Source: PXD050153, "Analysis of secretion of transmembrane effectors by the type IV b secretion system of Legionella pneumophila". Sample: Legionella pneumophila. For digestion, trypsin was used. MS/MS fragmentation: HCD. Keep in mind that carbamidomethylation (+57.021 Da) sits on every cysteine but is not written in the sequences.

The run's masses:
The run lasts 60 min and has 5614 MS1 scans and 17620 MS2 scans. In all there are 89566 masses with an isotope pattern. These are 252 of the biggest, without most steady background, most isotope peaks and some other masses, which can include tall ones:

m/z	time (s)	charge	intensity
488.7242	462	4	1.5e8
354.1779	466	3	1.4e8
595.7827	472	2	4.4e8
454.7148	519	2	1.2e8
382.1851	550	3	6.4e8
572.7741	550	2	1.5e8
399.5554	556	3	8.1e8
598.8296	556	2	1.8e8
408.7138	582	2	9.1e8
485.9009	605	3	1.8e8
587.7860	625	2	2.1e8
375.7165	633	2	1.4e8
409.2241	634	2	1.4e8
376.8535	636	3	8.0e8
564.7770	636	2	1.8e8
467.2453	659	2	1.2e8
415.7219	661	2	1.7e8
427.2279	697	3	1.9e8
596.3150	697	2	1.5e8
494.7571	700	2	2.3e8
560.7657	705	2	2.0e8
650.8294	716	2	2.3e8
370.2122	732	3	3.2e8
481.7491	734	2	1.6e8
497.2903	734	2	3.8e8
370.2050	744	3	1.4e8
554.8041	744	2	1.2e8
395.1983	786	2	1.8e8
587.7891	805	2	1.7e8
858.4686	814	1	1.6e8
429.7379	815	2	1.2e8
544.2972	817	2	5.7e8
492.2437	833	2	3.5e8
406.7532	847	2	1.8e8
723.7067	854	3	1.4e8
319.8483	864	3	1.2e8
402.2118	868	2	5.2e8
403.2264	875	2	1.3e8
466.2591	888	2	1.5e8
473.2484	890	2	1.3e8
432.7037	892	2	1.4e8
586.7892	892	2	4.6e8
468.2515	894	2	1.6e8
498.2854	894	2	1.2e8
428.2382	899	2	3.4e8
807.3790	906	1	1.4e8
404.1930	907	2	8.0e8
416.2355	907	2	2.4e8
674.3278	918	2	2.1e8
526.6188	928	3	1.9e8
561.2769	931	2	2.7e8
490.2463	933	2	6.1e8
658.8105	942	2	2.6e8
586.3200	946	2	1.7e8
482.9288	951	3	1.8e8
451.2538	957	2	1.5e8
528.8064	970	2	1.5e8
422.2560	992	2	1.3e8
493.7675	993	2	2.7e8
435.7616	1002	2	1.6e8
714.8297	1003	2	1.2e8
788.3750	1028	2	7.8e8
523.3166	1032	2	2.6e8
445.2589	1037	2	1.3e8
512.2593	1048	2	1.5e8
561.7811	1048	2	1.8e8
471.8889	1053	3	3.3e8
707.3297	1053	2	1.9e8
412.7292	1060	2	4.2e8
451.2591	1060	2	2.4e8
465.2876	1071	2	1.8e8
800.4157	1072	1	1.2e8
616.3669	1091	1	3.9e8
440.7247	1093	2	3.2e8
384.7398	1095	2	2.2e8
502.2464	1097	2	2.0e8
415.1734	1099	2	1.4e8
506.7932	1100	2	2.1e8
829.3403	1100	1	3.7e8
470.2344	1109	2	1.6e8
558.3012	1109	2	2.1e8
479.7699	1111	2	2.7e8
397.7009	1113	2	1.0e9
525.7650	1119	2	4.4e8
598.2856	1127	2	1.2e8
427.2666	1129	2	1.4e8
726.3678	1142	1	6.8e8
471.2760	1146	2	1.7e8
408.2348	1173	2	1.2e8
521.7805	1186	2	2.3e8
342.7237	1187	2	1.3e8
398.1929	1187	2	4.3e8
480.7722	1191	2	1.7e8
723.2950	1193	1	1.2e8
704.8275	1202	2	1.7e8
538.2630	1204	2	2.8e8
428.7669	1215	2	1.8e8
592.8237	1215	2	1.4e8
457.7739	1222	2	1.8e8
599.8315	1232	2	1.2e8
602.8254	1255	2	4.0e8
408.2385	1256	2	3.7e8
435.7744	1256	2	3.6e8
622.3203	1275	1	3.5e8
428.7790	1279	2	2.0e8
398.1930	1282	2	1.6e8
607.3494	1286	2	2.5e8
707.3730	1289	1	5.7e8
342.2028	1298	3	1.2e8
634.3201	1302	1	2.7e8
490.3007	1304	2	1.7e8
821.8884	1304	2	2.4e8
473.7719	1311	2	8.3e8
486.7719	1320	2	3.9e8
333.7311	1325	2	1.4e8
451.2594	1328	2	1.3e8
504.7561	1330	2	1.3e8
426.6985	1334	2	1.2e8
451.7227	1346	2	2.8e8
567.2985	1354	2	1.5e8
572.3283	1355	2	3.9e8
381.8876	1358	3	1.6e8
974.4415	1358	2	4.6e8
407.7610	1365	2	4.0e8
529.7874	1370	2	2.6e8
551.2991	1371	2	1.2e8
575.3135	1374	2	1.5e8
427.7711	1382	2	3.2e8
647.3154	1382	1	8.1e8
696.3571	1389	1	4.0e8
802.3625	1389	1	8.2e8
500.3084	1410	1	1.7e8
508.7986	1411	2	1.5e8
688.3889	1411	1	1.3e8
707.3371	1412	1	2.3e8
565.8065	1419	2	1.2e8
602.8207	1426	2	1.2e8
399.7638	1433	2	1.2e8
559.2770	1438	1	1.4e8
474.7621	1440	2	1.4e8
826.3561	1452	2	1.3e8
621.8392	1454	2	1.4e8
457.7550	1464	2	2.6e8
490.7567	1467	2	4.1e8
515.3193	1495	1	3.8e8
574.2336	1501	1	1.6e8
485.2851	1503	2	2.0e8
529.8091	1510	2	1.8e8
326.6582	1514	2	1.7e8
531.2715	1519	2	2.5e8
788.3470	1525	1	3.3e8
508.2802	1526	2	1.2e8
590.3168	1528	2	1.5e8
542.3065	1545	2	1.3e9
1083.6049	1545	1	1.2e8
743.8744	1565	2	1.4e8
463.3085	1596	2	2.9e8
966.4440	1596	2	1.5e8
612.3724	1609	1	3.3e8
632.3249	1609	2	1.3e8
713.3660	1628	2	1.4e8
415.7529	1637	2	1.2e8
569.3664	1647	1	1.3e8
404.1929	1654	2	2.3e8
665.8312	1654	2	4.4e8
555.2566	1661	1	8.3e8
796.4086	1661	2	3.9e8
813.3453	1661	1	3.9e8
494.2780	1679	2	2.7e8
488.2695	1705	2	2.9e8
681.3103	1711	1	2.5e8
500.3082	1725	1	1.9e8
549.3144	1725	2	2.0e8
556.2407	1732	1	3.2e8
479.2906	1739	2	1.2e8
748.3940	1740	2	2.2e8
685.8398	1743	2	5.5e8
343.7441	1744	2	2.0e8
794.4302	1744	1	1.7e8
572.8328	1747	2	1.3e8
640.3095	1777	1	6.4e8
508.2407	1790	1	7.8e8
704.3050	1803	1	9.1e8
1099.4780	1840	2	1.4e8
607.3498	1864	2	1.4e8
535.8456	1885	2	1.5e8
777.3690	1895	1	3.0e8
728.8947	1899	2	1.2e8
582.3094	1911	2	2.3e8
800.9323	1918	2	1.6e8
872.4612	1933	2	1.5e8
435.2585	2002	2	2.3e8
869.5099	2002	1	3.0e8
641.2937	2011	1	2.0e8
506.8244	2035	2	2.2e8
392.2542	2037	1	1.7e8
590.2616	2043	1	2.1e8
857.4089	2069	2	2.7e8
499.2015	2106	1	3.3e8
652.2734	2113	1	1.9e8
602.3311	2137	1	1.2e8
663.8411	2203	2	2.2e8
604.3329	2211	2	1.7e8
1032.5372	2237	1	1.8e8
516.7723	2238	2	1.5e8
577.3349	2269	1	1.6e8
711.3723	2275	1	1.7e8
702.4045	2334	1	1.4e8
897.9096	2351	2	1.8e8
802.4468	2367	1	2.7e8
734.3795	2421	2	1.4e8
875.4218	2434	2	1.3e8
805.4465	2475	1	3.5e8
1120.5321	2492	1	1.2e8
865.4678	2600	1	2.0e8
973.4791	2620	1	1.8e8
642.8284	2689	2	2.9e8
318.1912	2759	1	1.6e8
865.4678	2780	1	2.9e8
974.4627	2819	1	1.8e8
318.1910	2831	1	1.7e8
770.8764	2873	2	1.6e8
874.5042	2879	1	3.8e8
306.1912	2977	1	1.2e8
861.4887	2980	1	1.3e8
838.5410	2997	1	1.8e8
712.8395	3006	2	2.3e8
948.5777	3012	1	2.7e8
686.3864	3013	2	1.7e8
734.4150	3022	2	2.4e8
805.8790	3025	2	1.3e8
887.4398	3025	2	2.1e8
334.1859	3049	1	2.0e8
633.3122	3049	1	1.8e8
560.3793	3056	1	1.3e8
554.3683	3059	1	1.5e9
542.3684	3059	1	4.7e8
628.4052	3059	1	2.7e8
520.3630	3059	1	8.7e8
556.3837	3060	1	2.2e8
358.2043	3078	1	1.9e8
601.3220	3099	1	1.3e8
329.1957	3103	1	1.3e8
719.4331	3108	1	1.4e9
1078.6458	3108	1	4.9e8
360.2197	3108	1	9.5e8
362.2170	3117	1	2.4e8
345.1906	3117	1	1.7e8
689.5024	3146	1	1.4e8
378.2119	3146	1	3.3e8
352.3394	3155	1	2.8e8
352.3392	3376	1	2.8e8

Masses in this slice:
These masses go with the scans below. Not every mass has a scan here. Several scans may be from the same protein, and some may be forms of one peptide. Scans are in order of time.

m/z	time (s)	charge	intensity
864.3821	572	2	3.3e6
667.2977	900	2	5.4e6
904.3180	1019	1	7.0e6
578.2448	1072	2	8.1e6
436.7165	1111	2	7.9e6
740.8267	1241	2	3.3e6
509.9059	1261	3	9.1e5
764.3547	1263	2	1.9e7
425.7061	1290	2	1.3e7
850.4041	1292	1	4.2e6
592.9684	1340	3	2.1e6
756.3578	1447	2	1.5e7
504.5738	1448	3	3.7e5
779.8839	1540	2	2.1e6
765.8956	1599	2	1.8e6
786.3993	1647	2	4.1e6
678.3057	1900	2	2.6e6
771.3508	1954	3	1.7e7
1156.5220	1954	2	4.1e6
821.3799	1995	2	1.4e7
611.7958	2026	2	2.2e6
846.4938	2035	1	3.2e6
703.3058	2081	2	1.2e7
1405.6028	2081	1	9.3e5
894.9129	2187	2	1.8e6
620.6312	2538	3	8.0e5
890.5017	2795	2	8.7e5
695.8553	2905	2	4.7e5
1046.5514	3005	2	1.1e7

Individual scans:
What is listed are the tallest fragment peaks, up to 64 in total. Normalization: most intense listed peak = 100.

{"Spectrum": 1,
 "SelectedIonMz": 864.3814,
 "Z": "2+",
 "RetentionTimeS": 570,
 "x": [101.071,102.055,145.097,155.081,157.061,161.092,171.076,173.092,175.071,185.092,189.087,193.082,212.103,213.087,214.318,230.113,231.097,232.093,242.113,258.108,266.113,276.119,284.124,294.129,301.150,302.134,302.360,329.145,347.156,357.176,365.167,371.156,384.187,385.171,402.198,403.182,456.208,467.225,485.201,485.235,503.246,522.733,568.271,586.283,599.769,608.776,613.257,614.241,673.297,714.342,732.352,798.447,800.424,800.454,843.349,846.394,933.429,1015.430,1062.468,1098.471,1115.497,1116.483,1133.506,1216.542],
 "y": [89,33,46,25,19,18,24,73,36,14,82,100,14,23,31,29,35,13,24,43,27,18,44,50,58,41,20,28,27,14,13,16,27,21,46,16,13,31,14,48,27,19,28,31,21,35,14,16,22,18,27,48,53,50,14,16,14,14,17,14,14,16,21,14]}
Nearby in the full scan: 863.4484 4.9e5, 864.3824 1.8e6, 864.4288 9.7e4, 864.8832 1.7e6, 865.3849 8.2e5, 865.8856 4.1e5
Likeliest peptide: TAQTTTQNSEATEATSS
Probability correct: 0.99
Alternatives: none
Peak annotations: 193.082 = y2, 294.129 = y3, 365.167 = y4, 173.092 = b2, 301.150 = b3, 402.198 = b4, 503.246 = b5, 732.352 = b7, 846.394 = b8, 933.429 = b9, 1062.468 = b10, 1133.506 = b11, 175.071 = y2-H2O, 276.119 = y3-H2O, 347.156 = y4-H2O, 155.081 = b2-H2O, 284.124 = b3-NH3, 384.187 = b4-H2O, 385.171 = b4-NH3, 485.235 = b5-H2O, 586.283 = b6-H2O, 714.342 = b7-H2O, 1115.497 = b11-H2O, 1116.483 = b11-NH3, 1216.542 = b12-H2O, 145.097 = a2, 161.092 = internal-TS-CO, 171.076 = internal-TS-H2O, 189.087 = internal-TS, 212.103 = internal-QT-H2O, 213.087 = internal-TE-H2O, 230.113 = internal-QT, 231.097 = internal-TE, 302.134 = internal-EAT, 403.182 = internal-TEAT, 101.071 = imm(Q), 102.055 = imm(E)

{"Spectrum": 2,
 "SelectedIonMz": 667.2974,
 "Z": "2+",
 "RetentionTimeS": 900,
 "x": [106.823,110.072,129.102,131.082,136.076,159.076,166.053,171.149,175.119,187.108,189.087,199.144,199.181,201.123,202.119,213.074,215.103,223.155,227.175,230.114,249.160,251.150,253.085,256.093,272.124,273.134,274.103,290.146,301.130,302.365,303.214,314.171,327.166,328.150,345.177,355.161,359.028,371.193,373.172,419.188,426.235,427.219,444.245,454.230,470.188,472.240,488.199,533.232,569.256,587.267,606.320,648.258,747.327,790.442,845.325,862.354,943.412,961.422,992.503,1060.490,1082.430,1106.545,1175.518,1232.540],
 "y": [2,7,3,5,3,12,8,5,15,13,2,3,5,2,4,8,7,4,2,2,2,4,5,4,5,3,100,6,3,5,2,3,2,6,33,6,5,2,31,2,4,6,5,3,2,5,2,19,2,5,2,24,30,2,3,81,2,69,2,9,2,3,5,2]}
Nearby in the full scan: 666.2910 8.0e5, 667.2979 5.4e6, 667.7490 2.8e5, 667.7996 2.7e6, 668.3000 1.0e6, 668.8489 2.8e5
Likeliest peptide: TGDVVDVDNEDR
Probability correct: 0.99
Alternatives: none
Peak annotations: 175.119 = y1, 290.146 = y2, 419.188 = y3, 533.232 = y4, 648.258 = y5, 747.327 = y6, 862.354 = y7, 961.422 = y8, 1060.490 = y9, 1175.518 = y10, 1232.540 = y11, 159.076 = b2, 274.103 = b3, 373.172 = b4, 472.240 = b5, 587.267 = b6, 845.325 = y7-NH3, 943.412 = y8-H2O, 256.093 = b3-H2O, 355.161 = b4-H2O, 454.230 = b5-H2O, 569.256 = b6-H2O, 131.082 = a2, 345.177 = a4, 444.245 = a5, 171.149 = internal-VV-CO, 187.108 = internal-DV-CO, 199.144 = internal-VV, 215.103 = internal-DV, 272.124 = internal-GDV, 314.171 = internal-DVV, 371.193 = internal-GDVV

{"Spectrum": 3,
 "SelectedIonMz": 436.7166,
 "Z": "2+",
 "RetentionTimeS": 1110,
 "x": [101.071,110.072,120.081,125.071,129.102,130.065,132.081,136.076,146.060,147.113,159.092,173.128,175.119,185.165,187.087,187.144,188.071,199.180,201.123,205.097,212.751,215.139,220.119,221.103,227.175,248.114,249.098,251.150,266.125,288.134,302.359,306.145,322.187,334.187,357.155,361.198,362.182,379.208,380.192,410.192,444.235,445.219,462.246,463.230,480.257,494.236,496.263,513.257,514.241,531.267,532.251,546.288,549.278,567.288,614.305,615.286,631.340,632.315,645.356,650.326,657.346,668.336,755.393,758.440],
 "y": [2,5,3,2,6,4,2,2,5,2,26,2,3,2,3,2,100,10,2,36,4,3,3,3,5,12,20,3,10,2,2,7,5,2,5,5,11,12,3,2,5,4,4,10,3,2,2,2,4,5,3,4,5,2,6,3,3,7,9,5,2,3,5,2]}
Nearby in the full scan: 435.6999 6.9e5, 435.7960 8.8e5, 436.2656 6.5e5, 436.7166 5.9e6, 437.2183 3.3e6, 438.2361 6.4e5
Likeliest peptide: no reliable match

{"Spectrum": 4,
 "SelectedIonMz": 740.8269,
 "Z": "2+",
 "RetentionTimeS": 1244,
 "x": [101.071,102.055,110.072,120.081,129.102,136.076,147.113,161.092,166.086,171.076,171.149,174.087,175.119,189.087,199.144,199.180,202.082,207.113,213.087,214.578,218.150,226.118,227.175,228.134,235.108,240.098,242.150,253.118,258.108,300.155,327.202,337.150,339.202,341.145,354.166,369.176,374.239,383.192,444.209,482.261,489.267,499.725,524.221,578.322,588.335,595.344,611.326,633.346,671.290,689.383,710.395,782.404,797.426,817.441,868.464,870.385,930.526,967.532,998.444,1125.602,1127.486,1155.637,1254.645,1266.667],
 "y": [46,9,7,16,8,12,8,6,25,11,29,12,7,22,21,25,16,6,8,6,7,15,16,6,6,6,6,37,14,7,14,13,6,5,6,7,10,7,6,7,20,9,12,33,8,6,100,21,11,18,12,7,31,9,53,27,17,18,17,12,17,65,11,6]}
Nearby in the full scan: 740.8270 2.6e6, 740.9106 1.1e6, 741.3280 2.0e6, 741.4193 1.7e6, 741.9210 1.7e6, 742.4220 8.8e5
Likeliest peptide: NSGGAHFAQQETSF
Probability correct: 0.99
Alternatives: none
Peak annotations: 166.086 = y1, 253.118 = y2, 354.166 = y3, 202.082 = b2, 524.221 = b6, 671.290 = b7, 870.385 = b9, 998.444 = b10, 499.725 = b10++, 1127.486 = b11, 235.108 = y2-H2O, 174.087 = a2, 101.071 = imm(Q), 102.055 = imm(E), 110.072 = imm(H), 120.081 = imm(F)

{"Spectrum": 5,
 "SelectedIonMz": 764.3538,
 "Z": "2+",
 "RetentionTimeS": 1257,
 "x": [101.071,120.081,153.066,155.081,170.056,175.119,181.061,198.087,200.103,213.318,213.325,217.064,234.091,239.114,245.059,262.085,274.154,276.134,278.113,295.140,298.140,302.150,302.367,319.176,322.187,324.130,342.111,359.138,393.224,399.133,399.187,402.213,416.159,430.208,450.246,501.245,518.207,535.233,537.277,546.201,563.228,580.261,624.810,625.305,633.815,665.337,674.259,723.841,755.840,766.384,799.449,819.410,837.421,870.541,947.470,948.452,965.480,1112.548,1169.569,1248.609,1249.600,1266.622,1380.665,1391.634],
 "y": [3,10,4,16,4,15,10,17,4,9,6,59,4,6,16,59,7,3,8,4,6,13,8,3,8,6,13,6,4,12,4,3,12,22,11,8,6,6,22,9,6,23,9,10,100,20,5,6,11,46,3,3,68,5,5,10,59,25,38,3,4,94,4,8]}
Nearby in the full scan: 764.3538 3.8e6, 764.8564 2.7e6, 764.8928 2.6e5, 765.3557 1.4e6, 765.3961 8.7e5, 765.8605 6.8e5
Likeliest peptide: M[+15.9949]NPGFQATQSGAFR
Probability correct: 0.99
Alternatives: none
Peak annotations: 175.119 = y1, 322.187 = y2, 393.224 = y3, 450.246 = y4, 537.277 = y5, 665.337 = y6, 766.384 = y7, 837.421 = y8, 965.480 = y9, 1112.548 = y10, 1169.569 = y11, 1266.622 = y12, 633.815 = y12++, 1380.665 = y13, 262.085 = b2, 359.138 = b3, 416.159 = b4, 563.228 = b5, 819.410 = y8-H2O, 947.470 = y9-H2O, 948.452 = y9-NH3, 1248.609 = y12-H2O, 1249.600 = y12-NH3, 624.810 = y12-H2O++, 625.305 = y12-NH3++, 198.087 = b2-CH4SO, 245.059 = b2-NH3, 295.140 = b3-CH4SO, 342.111 = b3-NH3, 399.133 = b4-NH3, 546.201 = b5-NH3, 674.259 = b6-NH3, 234.091 = a2, 535.233 = a5, 755.840 = parent-NH3++, 155.081 = internal-PG, 200.103 = internal-QA, 276.134 = internal-FQ, 302.150 = internal-PGF, 430.208 = internal-PGFQ, 501.245 = internal-PGFQA, 101.071 = imm(Q), 120.081 = imm(F)

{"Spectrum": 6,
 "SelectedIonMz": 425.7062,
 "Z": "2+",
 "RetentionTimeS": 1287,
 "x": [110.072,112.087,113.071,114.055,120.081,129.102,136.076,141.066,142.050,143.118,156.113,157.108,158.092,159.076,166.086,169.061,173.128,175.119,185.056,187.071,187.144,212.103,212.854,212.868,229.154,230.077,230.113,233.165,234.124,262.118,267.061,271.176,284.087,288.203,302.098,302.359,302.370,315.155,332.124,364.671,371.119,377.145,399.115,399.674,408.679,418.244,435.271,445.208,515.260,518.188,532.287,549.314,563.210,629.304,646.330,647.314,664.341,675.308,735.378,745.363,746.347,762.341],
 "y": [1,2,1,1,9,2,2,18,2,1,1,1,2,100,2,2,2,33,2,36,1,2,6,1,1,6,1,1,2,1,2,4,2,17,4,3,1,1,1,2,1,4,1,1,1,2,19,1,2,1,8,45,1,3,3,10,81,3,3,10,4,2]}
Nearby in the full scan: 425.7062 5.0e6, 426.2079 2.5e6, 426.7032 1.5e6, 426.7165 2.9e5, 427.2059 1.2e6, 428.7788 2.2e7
Likeliest peptide: DADNFLR
Probability correct: 0.99
Alternatives: none
Peak annotations: 175.119 = y1, 288.203 = y2, 435.271 = y3, 549.314 = y4, 664.341 = y5, 735.378 = y6, 187.071 = b2, 302.098 = b3, 563.210 = b5, 157.108 = y1-H2O, 158.092 = y1-NH3, 271.176 = y2-NH3, 418.244 = y3-NH3, 532.287 = y4-NH3, 646.330 = y5-H2O, 647.314 = y5-NH3, 169.061 = b2-H2O, 284.087 = b3-H2O, 399.115 = b4-NH3, 159.076 = a2, 230.077 = internal-DN, 234.124 = internal-NF-CO, 262.118 = internal-NF, 377.145 = internal-DNF, 112.087 = imm(R-NH3), 120.081 = imm(F)

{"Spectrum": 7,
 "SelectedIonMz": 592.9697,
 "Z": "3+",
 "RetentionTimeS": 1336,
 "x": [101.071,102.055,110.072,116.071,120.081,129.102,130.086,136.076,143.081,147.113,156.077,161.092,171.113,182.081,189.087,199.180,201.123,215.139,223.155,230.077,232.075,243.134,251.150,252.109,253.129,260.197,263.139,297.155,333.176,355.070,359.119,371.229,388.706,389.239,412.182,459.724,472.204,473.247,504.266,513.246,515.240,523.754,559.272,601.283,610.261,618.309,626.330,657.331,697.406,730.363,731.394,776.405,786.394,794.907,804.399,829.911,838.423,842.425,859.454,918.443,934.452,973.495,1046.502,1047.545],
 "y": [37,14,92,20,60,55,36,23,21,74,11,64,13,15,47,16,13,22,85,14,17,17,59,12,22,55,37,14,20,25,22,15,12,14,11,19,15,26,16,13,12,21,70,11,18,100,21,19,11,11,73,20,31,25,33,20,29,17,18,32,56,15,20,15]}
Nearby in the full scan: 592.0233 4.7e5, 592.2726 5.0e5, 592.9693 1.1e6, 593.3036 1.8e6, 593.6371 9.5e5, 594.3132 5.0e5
Likeliest peptide: TSQRPSFNQLNDEIK
Probability correct: 0.99
Alternatives: none
Peak annotations: 147.113 = y1, 260.197 = y2, 389.239 = y3, 504.266 = y4, 618.309 = y5, 731.394 = y6, 859.454 = y7, 973.495 = y8, 794.907 = y13++, 838.423 = y14++, 189.087 = b2, 473.247 = b4, 657.331 = b6, 804.399 = b7, 918.443 = b8, 459.724 = b8++, 1046.502 = b9, 523.754 = b9++, 129.102 = y1-H2O, 130.086 = y1-NH3, 371.229 = y3-H2O, 601.283 = y5-NH3, 842.425 = y7-NH3, 829.911 = y14-NH3++, 786.394 = b7-H2O, 515.240 = b9-NH3++, 161.092 = a2, 776.405 = a7, 215.139 = internal-EI-CO, 230.077 = internal-ND, 243.134 = internal-EI, 359.119 = internal-NDE, 472.204 = internal-LNDE, 101.071 = imm(Q), 102.055 = imm(E), 120.081 = imm(F)

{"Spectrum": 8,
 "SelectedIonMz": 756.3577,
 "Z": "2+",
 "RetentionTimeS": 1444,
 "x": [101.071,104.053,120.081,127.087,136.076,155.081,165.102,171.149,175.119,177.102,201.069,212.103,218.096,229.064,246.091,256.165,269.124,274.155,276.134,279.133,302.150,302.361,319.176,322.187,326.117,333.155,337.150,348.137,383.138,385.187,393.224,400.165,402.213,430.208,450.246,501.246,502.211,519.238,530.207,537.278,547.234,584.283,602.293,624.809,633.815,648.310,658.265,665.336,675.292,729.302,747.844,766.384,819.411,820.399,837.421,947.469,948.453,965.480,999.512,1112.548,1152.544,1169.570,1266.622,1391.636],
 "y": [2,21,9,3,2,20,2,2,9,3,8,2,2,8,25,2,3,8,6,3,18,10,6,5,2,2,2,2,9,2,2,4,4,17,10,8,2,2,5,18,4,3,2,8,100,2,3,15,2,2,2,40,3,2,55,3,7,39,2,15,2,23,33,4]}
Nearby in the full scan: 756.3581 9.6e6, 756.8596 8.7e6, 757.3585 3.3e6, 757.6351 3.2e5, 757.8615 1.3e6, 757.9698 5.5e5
Relative to scan 5, this peptide measures about 15.99 Da lighter. The peaks in common include scan 5's y6, y7, y8, y9, y10, y11, y12 and y12++. Moved by the same mass: scan 5's b2 to 246.091, b4 to 400.165, b5 to 547.234.
Likeliest peptide: MNPGFQATQSGAFR
Probability correct: 0.99
Alternatives: none
Peak annotations: 175.119 = y1, 322.187 = y2, 393.224 = y3, 450.246 = y4, 537.278 = y5, 665.336 = y6, 766.384 = y7, 837.421 = y8, 965.480 = y9, 1112.548 = y10, 1169.570 = y11, 1266.622 = y12, 633.815 = y12++, 246.091 = b2, 400.165 = b4, 547.234 = b5, 675.292 = b6, 648.310 = y6-NH3, 819.411 = y8-H2O, 820.399 = y8-NH3, 947.469 = y9-H2O, 948.453 = y9-NH3, 1152.544 = y11-NH3, 624.809 = y12-H2O++, 229.064 = b2-NH3, 326.117 = b3-NH3, 383.138 = b4-NH3, 530.207 = b5-NH3, 658.265 = b6-NH3, 729.302 = b7-NH3, 218.096 = a2, 519.238 = a5, 747.844 = parent-NH3++, 127.087 = internal-PG-CO, 155.081 = internal-PG, 212.103 = internal-NP, 269.124 = internal-NPG, 276.134 = internal-FQ, 302.150 = internal-PGF, 333.155 = internal-GFQ, 430.208 = internal-PGFQ, 501.246 = internal-PGFQA, 602.293 = internal-PGFQAT, 101.071 = imm(Q), 104.053 = imm(M), 120.081 = imm(F)

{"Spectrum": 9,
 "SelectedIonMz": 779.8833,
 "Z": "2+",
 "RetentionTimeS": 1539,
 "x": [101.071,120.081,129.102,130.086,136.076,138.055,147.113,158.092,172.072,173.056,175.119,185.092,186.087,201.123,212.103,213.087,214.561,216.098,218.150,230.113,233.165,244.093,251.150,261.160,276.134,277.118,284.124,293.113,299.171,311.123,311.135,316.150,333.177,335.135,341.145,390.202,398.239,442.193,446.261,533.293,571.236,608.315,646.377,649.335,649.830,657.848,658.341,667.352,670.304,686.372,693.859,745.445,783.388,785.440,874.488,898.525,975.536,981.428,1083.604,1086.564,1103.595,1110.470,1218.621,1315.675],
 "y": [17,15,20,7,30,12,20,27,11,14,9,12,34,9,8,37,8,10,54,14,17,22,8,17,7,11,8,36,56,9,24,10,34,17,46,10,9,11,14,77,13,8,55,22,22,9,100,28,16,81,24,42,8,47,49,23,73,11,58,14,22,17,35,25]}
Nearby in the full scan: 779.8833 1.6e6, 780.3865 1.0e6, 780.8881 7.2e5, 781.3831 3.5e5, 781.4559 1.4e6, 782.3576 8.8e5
Likeliest peptide: GDAPN[+0.9840]QTEVISLDAK
Probability correct: 0.95
Alternatives: none
Peak annotations: 147.113 = y1, 218.150 = y2, 333.177 = y3, 446.261 = y4, 533.293 = y5, 646.377 = y6, 745.445 = y7, 874.488 = y8, 975.536 = y9, 1103.595 = y10, 1218.621 = y11, 1315.675 = y12, 658.341 = y12++, 693.859 = y13++, 173.056 = b2, 244.093 = b3, 341.145 = b4, 129.102 = y1-H2O, 130.086 = y1-NH3, 201.123 = y2-NH3, 316.150 = y3-NH3, 1086.564 = y10-NH3, 649.335 = y12-H2O++, 649.830 = y12-NH3++, 216.098 = a3, 185.092 = internal-PN[+0.9840]-CO, 212.103 = internal-QT-H2O, 213.087 = internal-PN[+0.9840], 230.113 = internal-QT, 284.124 = internal-DAP, 442.193 = internal-PN[+0.9840]QT, 571.236 = internal-PN[+0.9840]QTE, 670.304 = internal-PN[+0.9840]QTEV, 101.071 = imm(Q)

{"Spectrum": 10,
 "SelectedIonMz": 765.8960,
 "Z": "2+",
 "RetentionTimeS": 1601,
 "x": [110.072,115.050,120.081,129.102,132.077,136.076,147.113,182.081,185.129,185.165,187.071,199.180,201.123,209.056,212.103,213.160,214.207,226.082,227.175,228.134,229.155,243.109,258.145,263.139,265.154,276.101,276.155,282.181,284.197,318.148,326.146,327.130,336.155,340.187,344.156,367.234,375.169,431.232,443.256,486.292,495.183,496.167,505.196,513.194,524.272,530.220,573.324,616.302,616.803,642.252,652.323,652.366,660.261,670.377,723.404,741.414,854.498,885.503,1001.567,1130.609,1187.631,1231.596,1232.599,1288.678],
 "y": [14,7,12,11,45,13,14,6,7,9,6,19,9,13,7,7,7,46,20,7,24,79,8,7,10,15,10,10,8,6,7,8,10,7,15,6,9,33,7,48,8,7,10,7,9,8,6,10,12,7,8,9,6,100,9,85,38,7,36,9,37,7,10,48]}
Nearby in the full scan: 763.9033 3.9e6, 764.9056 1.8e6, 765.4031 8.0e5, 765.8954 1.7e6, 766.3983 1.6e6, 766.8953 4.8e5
Likeliest peptide: NQTGEFIAPSPIEK
Probability correct: 0.99
Alternatives: none
Peak annotations: 147.113 = y1, 276.155 = y2, 486.292 = y4, 573.324 = y5, 670.377 = y6, 741.414 = y7, 854.498 = y8, 1001.567 = y9, 1130.609 = y10, 1187.631 = y11, 1288.678 = y12, 243.109 = b2, 344.156 = b3, 530.220 = b5, 129.102 = y1-H2O, 258.145 = y2-H2O, 652.366 = y6-H2O, 723.404 = y7-H2O, 226.082 = b2-NH3, 326.146 = b3-H2O, 327.130 = b3-NH3, 513.194 = b5-NH3, 660.261 = b6-NH3, 185.129 = internal-IA, 187.071 = internal-GE, 282.181 = internal-IAP, 340.187 = internal-PIE, 524.272 = internal-PSPIE, 120.081 = imm(F)

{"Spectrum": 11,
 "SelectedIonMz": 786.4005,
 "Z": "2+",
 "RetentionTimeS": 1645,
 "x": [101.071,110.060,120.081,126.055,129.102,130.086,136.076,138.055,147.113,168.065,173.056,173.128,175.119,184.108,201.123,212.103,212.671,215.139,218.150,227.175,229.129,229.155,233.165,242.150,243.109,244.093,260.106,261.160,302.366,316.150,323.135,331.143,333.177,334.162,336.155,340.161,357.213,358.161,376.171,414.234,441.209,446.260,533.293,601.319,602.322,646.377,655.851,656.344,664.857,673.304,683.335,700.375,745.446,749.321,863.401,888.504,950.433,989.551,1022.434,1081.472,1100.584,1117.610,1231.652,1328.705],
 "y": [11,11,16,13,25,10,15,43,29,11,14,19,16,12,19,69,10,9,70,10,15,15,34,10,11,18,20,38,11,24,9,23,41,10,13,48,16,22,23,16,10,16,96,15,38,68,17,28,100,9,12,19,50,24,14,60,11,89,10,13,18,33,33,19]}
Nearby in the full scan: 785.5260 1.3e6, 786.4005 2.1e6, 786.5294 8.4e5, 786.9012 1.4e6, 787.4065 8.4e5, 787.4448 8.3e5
Relative to scan 9, this peptide measures about 13.03 Da heavier. Recurring here: scan 9's b3, y1, y2, y3, y4, y5, y6 and y7. Moved by the same mass, divided by the ion's charge: scan 9's y11 to 1231.652, y12 to 1328.705, y12++ to 664.857, y13++ to 700.375.
Likeliest peptide: GDAPNQTE[+14.0157]VISLDAK
Probability correct: 0.90
Alternatives: none
Peak annotations: 147.113 = y1, 218.150 = y2, 333.177 = y3, 446.260 = y4, 533.293 = y5, 646.377 = y6, 745.446 = y7, 888.504 = y8, 989.551 = y9, 1117.610 = y10, 1231.652 = y11, 1328.705 = y12, 664.857 = y12++, 700.375 = y13++, 173.056 = b2, 244.093 = b3, 129.102 = y1-H2O, 130.086 = y1-NH3, 201.123 = y2-NH3, 316.150 = y3-NH3, 1100.584 = y10-NH3, 655.851 = y12-H2O++, 656.344 = y12-NH3++, 323.135 = b4-H2O, 184.108 = internal-PN-CO, 212.103 = internal-PN, 243.109 = internal-NQ, 340.161 = internal-PNQ, 441.209 = internal-PNQT, 683.335 = internal-PNQTE[+14.0157]V, 101.071 = imm(Q)

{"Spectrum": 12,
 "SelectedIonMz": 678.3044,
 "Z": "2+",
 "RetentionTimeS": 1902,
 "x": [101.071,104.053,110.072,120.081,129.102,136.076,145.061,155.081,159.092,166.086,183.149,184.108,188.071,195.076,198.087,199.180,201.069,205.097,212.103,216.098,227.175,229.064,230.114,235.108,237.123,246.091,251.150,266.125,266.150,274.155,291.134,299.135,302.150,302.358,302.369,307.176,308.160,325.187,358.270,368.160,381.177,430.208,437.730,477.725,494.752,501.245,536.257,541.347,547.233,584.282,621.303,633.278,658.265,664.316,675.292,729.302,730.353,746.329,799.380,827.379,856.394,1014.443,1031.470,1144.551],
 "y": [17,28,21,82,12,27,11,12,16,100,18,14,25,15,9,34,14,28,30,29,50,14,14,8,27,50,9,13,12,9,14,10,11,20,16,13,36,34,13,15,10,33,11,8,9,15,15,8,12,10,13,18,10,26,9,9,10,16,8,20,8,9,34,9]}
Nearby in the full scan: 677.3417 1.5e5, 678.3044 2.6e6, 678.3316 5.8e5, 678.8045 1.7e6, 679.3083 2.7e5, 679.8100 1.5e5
Against scan 8, the neutral mass is about 156.11 Da lighter. Recurring here: scan 8's b2, b5 and b6. Shifted by that mass: scan 8's y2 to 166.086 (y1 here), y3 to 237.123 (y2 here), y5 to 381.177 (y4 here).
Likeliest peptide: MNPGFQATQSGAF
Probability correct: 0.99
Alternatives: none
Peak annotations: 166.086 = y1, 237.123 = y2, 381.177 = y4, 246.091 = b2, 547.233 = b5, 675.292 = b6, 746.329 = b7, 229.064 = b2-NH3, 658.265 = b6-NH3, 729.302 = b7-NH3, 198.087 = internal-SGA-H2O, 216.098 = internal-SGA, 302.150 = internal-PGF, 430.208 = internal-PGFQ, 501.245 = internal-PGFQA, 101.071 = imm(Q), 104.053 = imm(M), 120.081 = imm(F)

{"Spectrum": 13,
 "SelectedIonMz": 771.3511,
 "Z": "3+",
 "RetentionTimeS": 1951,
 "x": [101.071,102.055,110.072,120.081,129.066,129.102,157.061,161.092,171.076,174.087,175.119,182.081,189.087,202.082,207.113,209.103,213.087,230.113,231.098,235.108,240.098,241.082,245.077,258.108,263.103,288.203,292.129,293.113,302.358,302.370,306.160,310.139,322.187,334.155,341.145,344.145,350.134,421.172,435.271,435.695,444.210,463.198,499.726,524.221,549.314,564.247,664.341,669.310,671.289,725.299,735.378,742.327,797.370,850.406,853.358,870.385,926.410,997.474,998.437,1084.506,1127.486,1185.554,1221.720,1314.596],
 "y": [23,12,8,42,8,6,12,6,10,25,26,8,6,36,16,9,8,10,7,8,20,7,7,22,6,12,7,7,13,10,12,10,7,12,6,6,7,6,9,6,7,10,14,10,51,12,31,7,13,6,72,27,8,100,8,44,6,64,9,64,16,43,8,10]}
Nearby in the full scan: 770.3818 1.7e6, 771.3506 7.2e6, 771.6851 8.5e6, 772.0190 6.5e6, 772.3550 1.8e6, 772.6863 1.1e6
Relative to scan 4, this peptide measures about 831.39 Da heavier. The peaks in common include scan 4's b2, b6, b7, b9, b10, b10++ and b11. Moved by the same mass: scan 4's y1 to 997.474 (y8 here), y2 to 1084.506 (y9 here), y3 to 1185.554 (y10 here).
Likeliest peptide: NSGGAHFAQQETSFDADNFLR
Probability correct: 0.99
Alternatives: none
Peak annotations: 175.119 = y1, 288.203 = y2, 435.271 = y3, 549.314 = y4, 664.341 = y5, 735.378 = y6, 850.406 = y7, 997.474 = y8, 1084.506 = y9, 1185.554 = y10, 1314.596 = y11, 202.082 = b2, 524.221 = b6, 671.289 = b7, 742.327 = b8, 870.385 = b9, 435.695 = b9++, 998.437 = b10, 499.726 = b10++, 1127.486 = b11, 564.247 = b11++, 725.299 = b8-NH3, 853.358 = b9-NH3, 174.087 = a2, 129.066 = internal-GA, 161.092 = internal-TS-CO, 171.076 = internal-TS-H2O, 189.087 = internal-TS, 207.113 = internal-SF-CO, 209.103 = internal-AH, 213.087 = internal-ET-H2O, 230.113 = internal-QE-CO, 231.098 = internal-ET, 235.108 = internal-SF, 240.098 = internal-QE-H2O, 258.108 = internal-QE, 263.103 = internal-FD, 350.134 = internal-SFD, 421.172 = internal-SFDA, 101.071 = imm(Q), 102.055 = imm(E), 110.072 = imm(H), 120.081 = imm(F)

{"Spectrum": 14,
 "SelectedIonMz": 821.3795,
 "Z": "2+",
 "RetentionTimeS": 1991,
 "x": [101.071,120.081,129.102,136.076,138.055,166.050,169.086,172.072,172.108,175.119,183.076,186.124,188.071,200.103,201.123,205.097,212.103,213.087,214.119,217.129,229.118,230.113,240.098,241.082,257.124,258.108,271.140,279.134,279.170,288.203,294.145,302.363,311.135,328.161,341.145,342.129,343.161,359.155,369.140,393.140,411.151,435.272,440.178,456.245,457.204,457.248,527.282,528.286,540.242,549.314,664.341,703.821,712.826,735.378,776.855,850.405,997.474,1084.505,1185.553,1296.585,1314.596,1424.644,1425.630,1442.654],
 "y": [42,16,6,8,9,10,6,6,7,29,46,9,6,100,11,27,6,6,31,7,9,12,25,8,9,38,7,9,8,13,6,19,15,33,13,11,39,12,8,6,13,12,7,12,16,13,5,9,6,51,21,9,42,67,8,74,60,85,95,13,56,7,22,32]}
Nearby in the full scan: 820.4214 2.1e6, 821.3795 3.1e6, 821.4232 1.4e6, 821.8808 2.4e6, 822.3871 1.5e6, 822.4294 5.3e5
Against scan 13, the neutral mass is about 670.29 Da lighter. Recurring here: that scan's y4, y5, y6, y7, y8, y9, y10 and y11. Moved by the same mass: scan 13's b9 to 200.103 (b2 here), b11 to 457.204 (b4 here).
Likeliest peptide: AQQETSFDADNFLR
Probability correct: 0.99
Alternatives: none
Peak annotations: 175.119 = y1, 288.203 = y2, 435.272 = y3, 549.314 = y4, 664.341 = y5, 735.378 = y6, 850.405 = y7, 997.474 = y8, 1084.505 = y9, 1185.553 = y10, 1314.596 = y11, 1442.654 = y12, 200.103 = b2, 328.161 = b3, 457.204 = b4, 1296.585 = y11-H2O, 1424.644 = y12-H2O, 1425.630 = y12-NH3, 712.826 = y12-H2O++, 776.855 = y13-H2O++, 183.076 = b2-NH3, 311.135 = b3-NH3, 440.178 = b4-NH3, 540.242 = b5-H2O, 172.108 = a2, 230.113 = internal-QE-CO, 240.098 = internal-QE-H2O, 257.124 = internal-QQ, 258.108 = internal-QE, 341.145 = internal-QET-H2O, 359.155 = internal-QET, 101.071 = imm(Q), 120.081 = imm(F)

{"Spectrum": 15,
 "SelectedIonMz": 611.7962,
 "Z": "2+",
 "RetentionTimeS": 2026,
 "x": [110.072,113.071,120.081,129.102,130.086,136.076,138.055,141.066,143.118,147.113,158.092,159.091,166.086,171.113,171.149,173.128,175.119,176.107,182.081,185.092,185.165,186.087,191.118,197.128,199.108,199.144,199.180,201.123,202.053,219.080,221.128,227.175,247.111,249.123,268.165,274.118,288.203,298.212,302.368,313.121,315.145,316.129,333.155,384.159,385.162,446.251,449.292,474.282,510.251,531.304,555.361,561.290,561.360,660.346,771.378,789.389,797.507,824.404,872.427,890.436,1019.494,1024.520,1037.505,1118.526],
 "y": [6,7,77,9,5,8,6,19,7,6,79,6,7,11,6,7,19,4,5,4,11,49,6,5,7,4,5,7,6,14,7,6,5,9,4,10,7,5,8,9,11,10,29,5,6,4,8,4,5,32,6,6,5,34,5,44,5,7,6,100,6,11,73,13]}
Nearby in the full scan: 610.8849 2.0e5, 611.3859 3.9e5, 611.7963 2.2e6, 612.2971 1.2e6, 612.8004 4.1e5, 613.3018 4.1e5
Likeliest peptide: NAFTEEGWLR
Probability correct: 0.99
Alternatives: none
Peak annotations: 175.119 = y1, 288.203 = y2, 474.282 = y3, 531.304 = y4, 660.346 = y5, 789.389 = y6, 890.436 = y7, 1037.505 = y8, 186.087 = b2, 333.155 = b3, 771.378 = y6-H2O, 872.427 = y7-H2O, 1019.494 = y8-H2O, 510.251 = y8-H2O++, 315.145 = b3-H2O, 316.129 = b3-NH3, 158.092 = a2, 221.128 = internal-FT-CO, 249.123 = internal-FT, 120.081 = imm(F), 159.091 = imm(W)

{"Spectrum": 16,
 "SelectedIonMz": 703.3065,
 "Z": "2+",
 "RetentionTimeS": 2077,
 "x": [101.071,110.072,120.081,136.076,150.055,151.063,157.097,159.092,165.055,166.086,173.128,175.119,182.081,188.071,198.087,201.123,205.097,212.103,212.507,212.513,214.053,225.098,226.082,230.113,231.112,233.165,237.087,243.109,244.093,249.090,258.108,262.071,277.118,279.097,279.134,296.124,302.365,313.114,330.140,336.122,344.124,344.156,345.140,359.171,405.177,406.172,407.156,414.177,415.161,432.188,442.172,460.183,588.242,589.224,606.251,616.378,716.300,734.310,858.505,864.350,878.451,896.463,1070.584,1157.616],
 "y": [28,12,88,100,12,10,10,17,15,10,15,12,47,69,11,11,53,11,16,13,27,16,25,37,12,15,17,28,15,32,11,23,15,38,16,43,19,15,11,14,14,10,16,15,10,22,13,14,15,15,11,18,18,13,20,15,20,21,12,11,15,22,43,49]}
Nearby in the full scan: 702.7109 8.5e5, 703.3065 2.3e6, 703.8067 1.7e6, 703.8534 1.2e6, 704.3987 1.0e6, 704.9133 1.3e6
Likeliest peptide: QNSFEQFTQNY
Probability correct: 0.99
Alternatives: none
Peak annotations: 182.081 = y1, 296.124 = y2, 243.109 = b2, 330.140 = b3, 606.251 = b5, 734.310 = b6, 279.097 = y2-NH3, 406.172 = y3-H2O, 407.156 = y3-NH3, 225.098 = b2-H2O, 226.082 = b2-NH3, 313.114 = b3-NH3, 460.183 = b4-NH3, 588.242 = b5-H2O, 589.224 = b5-NH3, 716.300 = b6-H2O, 864.350 = b7-NH3, 101.071 = a1, 212.103 = internal-TQ-H2O, 230.113 = internal-TQ, 258.108 = internal-EQ, 277.118 = internal-FE, 344.156 = internal-TQN, 405.177 = internal-FEQ, 120.081 = imm(F), 136.076 = imm(Y)

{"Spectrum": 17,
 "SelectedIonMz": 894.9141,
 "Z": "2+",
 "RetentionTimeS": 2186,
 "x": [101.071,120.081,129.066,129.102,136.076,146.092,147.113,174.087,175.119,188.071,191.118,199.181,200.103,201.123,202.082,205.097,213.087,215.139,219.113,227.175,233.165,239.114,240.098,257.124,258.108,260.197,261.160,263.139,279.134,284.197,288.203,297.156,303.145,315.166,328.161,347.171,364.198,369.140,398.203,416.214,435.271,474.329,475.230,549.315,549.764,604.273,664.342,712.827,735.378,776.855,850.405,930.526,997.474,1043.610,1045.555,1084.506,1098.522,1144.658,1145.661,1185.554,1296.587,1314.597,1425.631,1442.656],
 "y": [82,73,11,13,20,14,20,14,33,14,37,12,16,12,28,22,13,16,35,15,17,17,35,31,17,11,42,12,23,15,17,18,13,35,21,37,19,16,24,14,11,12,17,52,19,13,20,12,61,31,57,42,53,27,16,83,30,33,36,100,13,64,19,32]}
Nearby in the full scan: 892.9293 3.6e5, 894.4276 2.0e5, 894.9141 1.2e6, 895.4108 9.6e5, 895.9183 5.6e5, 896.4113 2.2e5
Compared with scan 14, the neutral mass is about 147.07 Da heavier. Shared peaks include scan 14's y5, y6, y7, y8, y9, y10, y11 and y12. Shifted by that mass: that scan's b2 to 347.171 (b3 here), b3 to 475.230 (b4 here), b4 to 604.273 (b5 here).
Likeliest peptide: FAQQETSFDADNFLR
Probability correct: 0.99
Alternatives: none
Peak annotations: 175.119 = y1, 288.203 = y2, 435.271 = y3, 549.315 = y4, 664.342 = y5, 735.378 = y6, 850.405 = y7, 997.474 = y8, 1084.506 = y9, 1185.554 = y10, 1314.597 = y11, 1442.656 = y12, 219.113 = b2, 347.171 = b3, 475.230 = b4, 604.273 = b5, 1296.587 = y11-H2O, 1425.631 = y12-NH3, 712.827 = y12-H2O++, 776.855 = y13-H2O++, 191.118 = a2, 200.103 = internal-AQ, 233.165 = internal-FL-CO, 240.098 = internal-QE-H2O, 257.124 = internal-QQ, 258.108 = internal-QE, 261.160 = internal-FL, 328.161 = internal-AQQ, 101.071 = imm(Q), 120.081 = imm(F)

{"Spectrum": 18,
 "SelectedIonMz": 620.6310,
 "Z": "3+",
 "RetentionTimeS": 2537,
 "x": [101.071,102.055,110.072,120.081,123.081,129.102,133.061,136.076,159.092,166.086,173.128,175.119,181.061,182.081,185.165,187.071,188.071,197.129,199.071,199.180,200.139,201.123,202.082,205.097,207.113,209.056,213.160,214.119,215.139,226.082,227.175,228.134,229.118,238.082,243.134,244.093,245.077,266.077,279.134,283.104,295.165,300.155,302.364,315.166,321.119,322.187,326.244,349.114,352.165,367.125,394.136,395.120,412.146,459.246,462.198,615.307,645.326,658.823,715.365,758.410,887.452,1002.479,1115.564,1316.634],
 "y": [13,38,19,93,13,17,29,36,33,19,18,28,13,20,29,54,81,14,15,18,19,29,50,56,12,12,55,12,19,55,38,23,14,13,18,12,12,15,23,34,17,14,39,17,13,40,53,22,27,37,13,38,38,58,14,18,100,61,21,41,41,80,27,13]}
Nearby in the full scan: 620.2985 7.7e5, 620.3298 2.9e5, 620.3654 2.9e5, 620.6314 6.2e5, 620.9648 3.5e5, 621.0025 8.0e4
Likeliest peptide: ENGEISNLDEIWHFR as its M+1 isotope
Probability correct: 0.70
Alternatives: ENGELSNLDEIWHFR as its M+1 isotope (0.30)
These differ only by I and L, which have the same mass.
Peak annotations under the best match: 175.119 = y1, 322.187 = y2, 459.246 = y3, 645.326 = y4, 758.410 = y5, 887.452 = y6, 1002.479 = y7, 1115.564 = y8, 615.307 = y9++, 1316.634 = y10, 658.823 = y10++, 715.365 = y11++, 244.093 = b2, 226.082 = b2-H2O, 283.104 = b3-H2O, 412.146 = b4-H2O, 102.055 = a1, 173.128 = internal-IS-CO, 187.071 = internal-GE, 200.139 = internal-NL-CO, 201.123 = internal-IS, 202.082 = internal-SN, 215.139 = internal-EI-CO, 228.134 = internal-NL, 229.118 = internal-LD, 243.134 = internal-EI, 245.077 = internal-DE, 300.155 = internal-GEI, 315.166 = internal-ISN, 110.072 = imm(H), 120.081 = imm(F), 159.092 = imm(W)

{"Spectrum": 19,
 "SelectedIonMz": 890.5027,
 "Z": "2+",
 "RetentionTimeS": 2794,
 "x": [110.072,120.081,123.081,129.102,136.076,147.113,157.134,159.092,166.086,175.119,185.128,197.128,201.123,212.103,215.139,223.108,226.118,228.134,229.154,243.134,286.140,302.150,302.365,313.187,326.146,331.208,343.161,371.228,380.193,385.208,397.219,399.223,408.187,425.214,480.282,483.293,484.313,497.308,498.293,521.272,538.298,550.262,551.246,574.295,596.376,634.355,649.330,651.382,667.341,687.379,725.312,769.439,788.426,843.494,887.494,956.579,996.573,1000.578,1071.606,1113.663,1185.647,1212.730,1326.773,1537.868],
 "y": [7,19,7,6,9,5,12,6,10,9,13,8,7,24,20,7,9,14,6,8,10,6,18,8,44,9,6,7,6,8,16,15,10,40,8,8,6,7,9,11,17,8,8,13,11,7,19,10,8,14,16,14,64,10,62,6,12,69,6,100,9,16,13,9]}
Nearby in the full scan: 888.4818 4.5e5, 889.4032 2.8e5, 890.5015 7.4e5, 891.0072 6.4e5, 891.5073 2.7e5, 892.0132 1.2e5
Likeliest peptide: ELPNNVLLVTLNEGVR
Probability correct: 0.99
Alternatives: none
Peak annotations: 175.119 = y1, 331.208 = y3, 574.295 = y5, 687.379 = y6, 788.426 = y7, 887.494 = y8, 1000.578 = y9, 1113.663 = y10, 1212.730 = y11, 1326.773 = y12, 1537.868 = y14, 769.439 = y14++, 243.134 = b2, 667.341 = b6, 550.262 = b5-H2O, 551.246 = b5-NH3, 649.330 = b6-H2O, 215.139 = a2, 201.123 = internal-VT, 212.103 = internal-PN, 228.134 = internal-LN, 286.140 = internal-EGV, 326.146 = internal-PNN, 425.214 = internal-PNNV, 538.298 = internal-PNNVL, 651.382 = internal-PNNVLL

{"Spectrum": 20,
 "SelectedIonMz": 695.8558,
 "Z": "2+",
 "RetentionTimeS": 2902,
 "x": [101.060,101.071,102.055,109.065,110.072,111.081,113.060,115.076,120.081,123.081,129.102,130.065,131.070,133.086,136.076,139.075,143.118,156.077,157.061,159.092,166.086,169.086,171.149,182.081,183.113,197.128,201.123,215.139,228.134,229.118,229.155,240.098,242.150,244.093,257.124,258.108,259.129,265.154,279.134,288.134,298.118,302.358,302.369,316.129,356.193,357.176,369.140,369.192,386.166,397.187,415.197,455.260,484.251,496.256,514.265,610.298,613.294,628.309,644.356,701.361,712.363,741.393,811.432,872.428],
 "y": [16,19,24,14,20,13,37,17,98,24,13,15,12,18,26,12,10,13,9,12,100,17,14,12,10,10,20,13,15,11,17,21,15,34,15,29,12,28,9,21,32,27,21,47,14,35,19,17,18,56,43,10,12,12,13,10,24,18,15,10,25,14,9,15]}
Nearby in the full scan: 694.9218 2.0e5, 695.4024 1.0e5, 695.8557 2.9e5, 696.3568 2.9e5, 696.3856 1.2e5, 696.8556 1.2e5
Likeliest peptide: EWVVGGIQQEVF
Probability correct: 0.99
Alternatives: none
Peak annotations: 166.086 = y1, 265.154 = y2, 316.129 = b2, 415.197 = b3, 514.265 = b4, 628.309 = b6, 741.393 = b7, 298.118 = b2-H2O, 397.187 = b3-H2O, 496.256 = b4-H2O, 610.298 = b6-H2O, 102.055 = a1, 288.134 = a2, 228.134 = internal-GGI, 356.193 = internal-GGIQ, 357.176 = internal-QEV, 386.166 = internal-QQE, 101.071 = imm(Q), 120.081 = imm(F), 159.092 = imm(W)

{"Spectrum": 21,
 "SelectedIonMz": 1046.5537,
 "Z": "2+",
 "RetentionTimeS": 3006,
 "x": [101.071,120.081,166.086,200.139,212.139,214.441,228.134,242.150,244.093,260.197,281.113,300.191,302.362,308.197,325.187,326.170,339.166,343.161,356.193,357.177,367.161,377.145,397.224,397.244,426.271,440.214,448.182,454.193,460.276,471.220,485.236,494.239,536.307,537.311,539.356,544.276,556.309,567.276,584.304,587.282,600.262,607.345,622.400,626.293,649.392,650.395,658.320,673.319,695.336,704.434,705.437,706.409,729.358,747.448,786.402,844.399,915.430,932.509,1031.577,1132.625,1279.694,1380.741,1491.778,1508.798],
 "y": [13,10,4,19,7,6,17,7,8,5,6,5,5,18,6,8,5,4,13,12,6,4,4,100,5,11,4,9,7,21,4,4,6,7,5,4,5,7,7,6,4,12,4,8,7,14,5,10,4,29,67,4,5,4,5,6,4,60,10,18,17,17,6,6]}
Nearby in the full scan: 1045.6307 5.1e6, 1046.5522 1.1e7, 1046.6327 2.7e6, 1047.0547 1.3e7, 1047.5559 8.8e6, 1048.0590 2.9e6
Likeliest peptide: NLQDLQTFTVPEVFAEIK
Probability correct: 0.99
Alternatives: none
Peak annotations: 260.197 = y2, 460.276 = y4, 607.345 = y5, 706.409 = y6, 932.509 = y8, 1031.577 = y9, 1132.625 = y10, 1279.694 = y11, 1380.741 = y12, 1508.798 = y13, 228.134 = b2, 356.193 = b3, 471.220 = b4, 584.304 = b5, 1491.778 = y13-NH3, 339.166 = b3-NH3, 454.193 = b4-NH3, 567.276 = b5-NH3, 695.336 = b6-NH3, 200.139 = a2, 556.309 = a5, 326.170 = internal-VPE, 357.177 = internal-LQD, 485.236 = internal-QDLQ, 544.276 = internal-PEVFA, 673.319 = internal-PEVFAE, 101.071 = imm(Q), 120.081 = imm(F)

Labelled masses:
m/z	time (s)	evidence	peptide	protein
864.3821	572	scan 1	TAQTTTQNSEATEATSS	motA
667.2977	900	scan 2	TGDVVDVDNEDR	AMP-binding protein (A0AAN5T098)
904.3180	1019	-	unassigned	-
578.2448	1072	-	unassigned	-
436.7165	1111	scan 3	unassigned	-
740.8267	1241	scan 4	NSGGAHFAQQETSF	Tim44-like domain-containing protein (A0A128NSE3)
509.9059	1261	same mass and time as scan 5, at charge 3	M[+15.9949]NPGFQATQSGAFR	Tim44-like domain-containing protein (A0A128NSE3)
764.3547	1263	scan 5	M[+15.9949]NPGFQATQSGAFR	Tim44-like domain-containing protein (A0A128NSE3)
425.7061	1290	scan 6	DADNFLR	Tim44-like domain-containing protein (A0A128NSE3)
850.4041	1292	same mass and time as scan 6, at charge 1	DADNFLR	Tim44-like domain-containing protein (A0A128NSE3)
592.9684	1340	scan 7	TSQRPSFNQLNDEIK	motA
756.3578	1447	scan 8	MNPGFQATQSGAFR	Tim44-like domain-containing protein (A0A128NSE3)
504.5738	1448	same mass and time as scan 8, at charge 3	MNPGFQATQSGAFR	Tim44-like domain-containing protein (A0A128NSE3)
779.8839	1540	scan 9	GDAPN[+0.9840]QTEVISLDAK	Tim44-like domain-containing protein (A0A128NSE3)
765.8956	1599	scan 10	NQTGEFIAPSPIEK	AMP-binding protein (A0AAN5T098)
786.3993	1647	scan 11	GDAPNQTE[+14.0157]VISLDAK	Tim44-like domain-containing protein (A0A128NSE3)
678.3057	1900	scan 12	MNPGFQATQSGAF	Tim44-like domain-containing protein (A0A128NSE3)
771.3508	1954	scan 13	NSGGAHFAQQETSFDADNFLR	Tim44-like domain-containing protein (A0A128NSE3)
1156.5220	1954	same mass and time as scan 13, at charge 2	NSGGAHFAQQETSFDADNFLR	Tim44-like domain-containing protein (A0A128NSE3)
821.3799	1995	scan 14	AQQETSFDADNFLR	Tim44-like domain-containing protein (A0A128NSE3)
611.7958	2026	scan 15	NAFTEEGWLR	AMP-binding protein (A0AAN5T098)
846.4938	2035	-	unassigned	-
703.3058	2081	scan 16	QNSFEQFTQNY	Tim44-like domain-containing protein (A0A128NSE3)
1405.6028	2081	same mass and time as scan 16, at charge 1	QNSFEQFTQNY	Tim44-like domain-containing protein (A0A128NSE3)
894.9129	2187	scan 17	FAQQETSFDADNFLR	Tim44-like domain-containing protein (A0A128NSE3)
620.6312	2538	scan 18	ENGEISNLDEIWHFR as its M+1 isotope (I or L uncertain)	Tim44-like domain-containing protein (A0A128NSE3)
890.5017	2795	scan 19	ELPNNVLLVTLNEGVR	AMP-binding protein (A0AAN5T098)
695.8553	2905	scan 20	EWVVGGIQQEVF	Tim44-like domain-containing protein (A0A128NSE3)
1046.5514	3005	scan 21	NLQDLQTFTVPEVFAEIK	Tim44-like domain-containing protein (A0A128NSE3)

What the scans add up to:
- Scans 1 and 7: 2 peptides of Flagellar motor stator protein MotA (motA, A0AAP3HGB8). These scans cover residues 267-281 and 285-301 of its 301 residues.
- Scans 2, 10, 15 and 19: 4 peptides of AMP-binding protein (JBJ86_05145, A0AAN5T098). These scans cover residues 398-419, 432-445 and 462-477 of its 555 residues.
- Scans 4, 5, 6, 8, 9, 11, 12, 13, 14, 16, 17, 18, 20 and 21: 12 peptides of Tim44-like domain-containing protein (NCTC12000_02818, A0A128NSE3). These scans cover residues 110-134, 138-158, 175-192, 199-213, 236-250 and 257-268 of its 270 residues.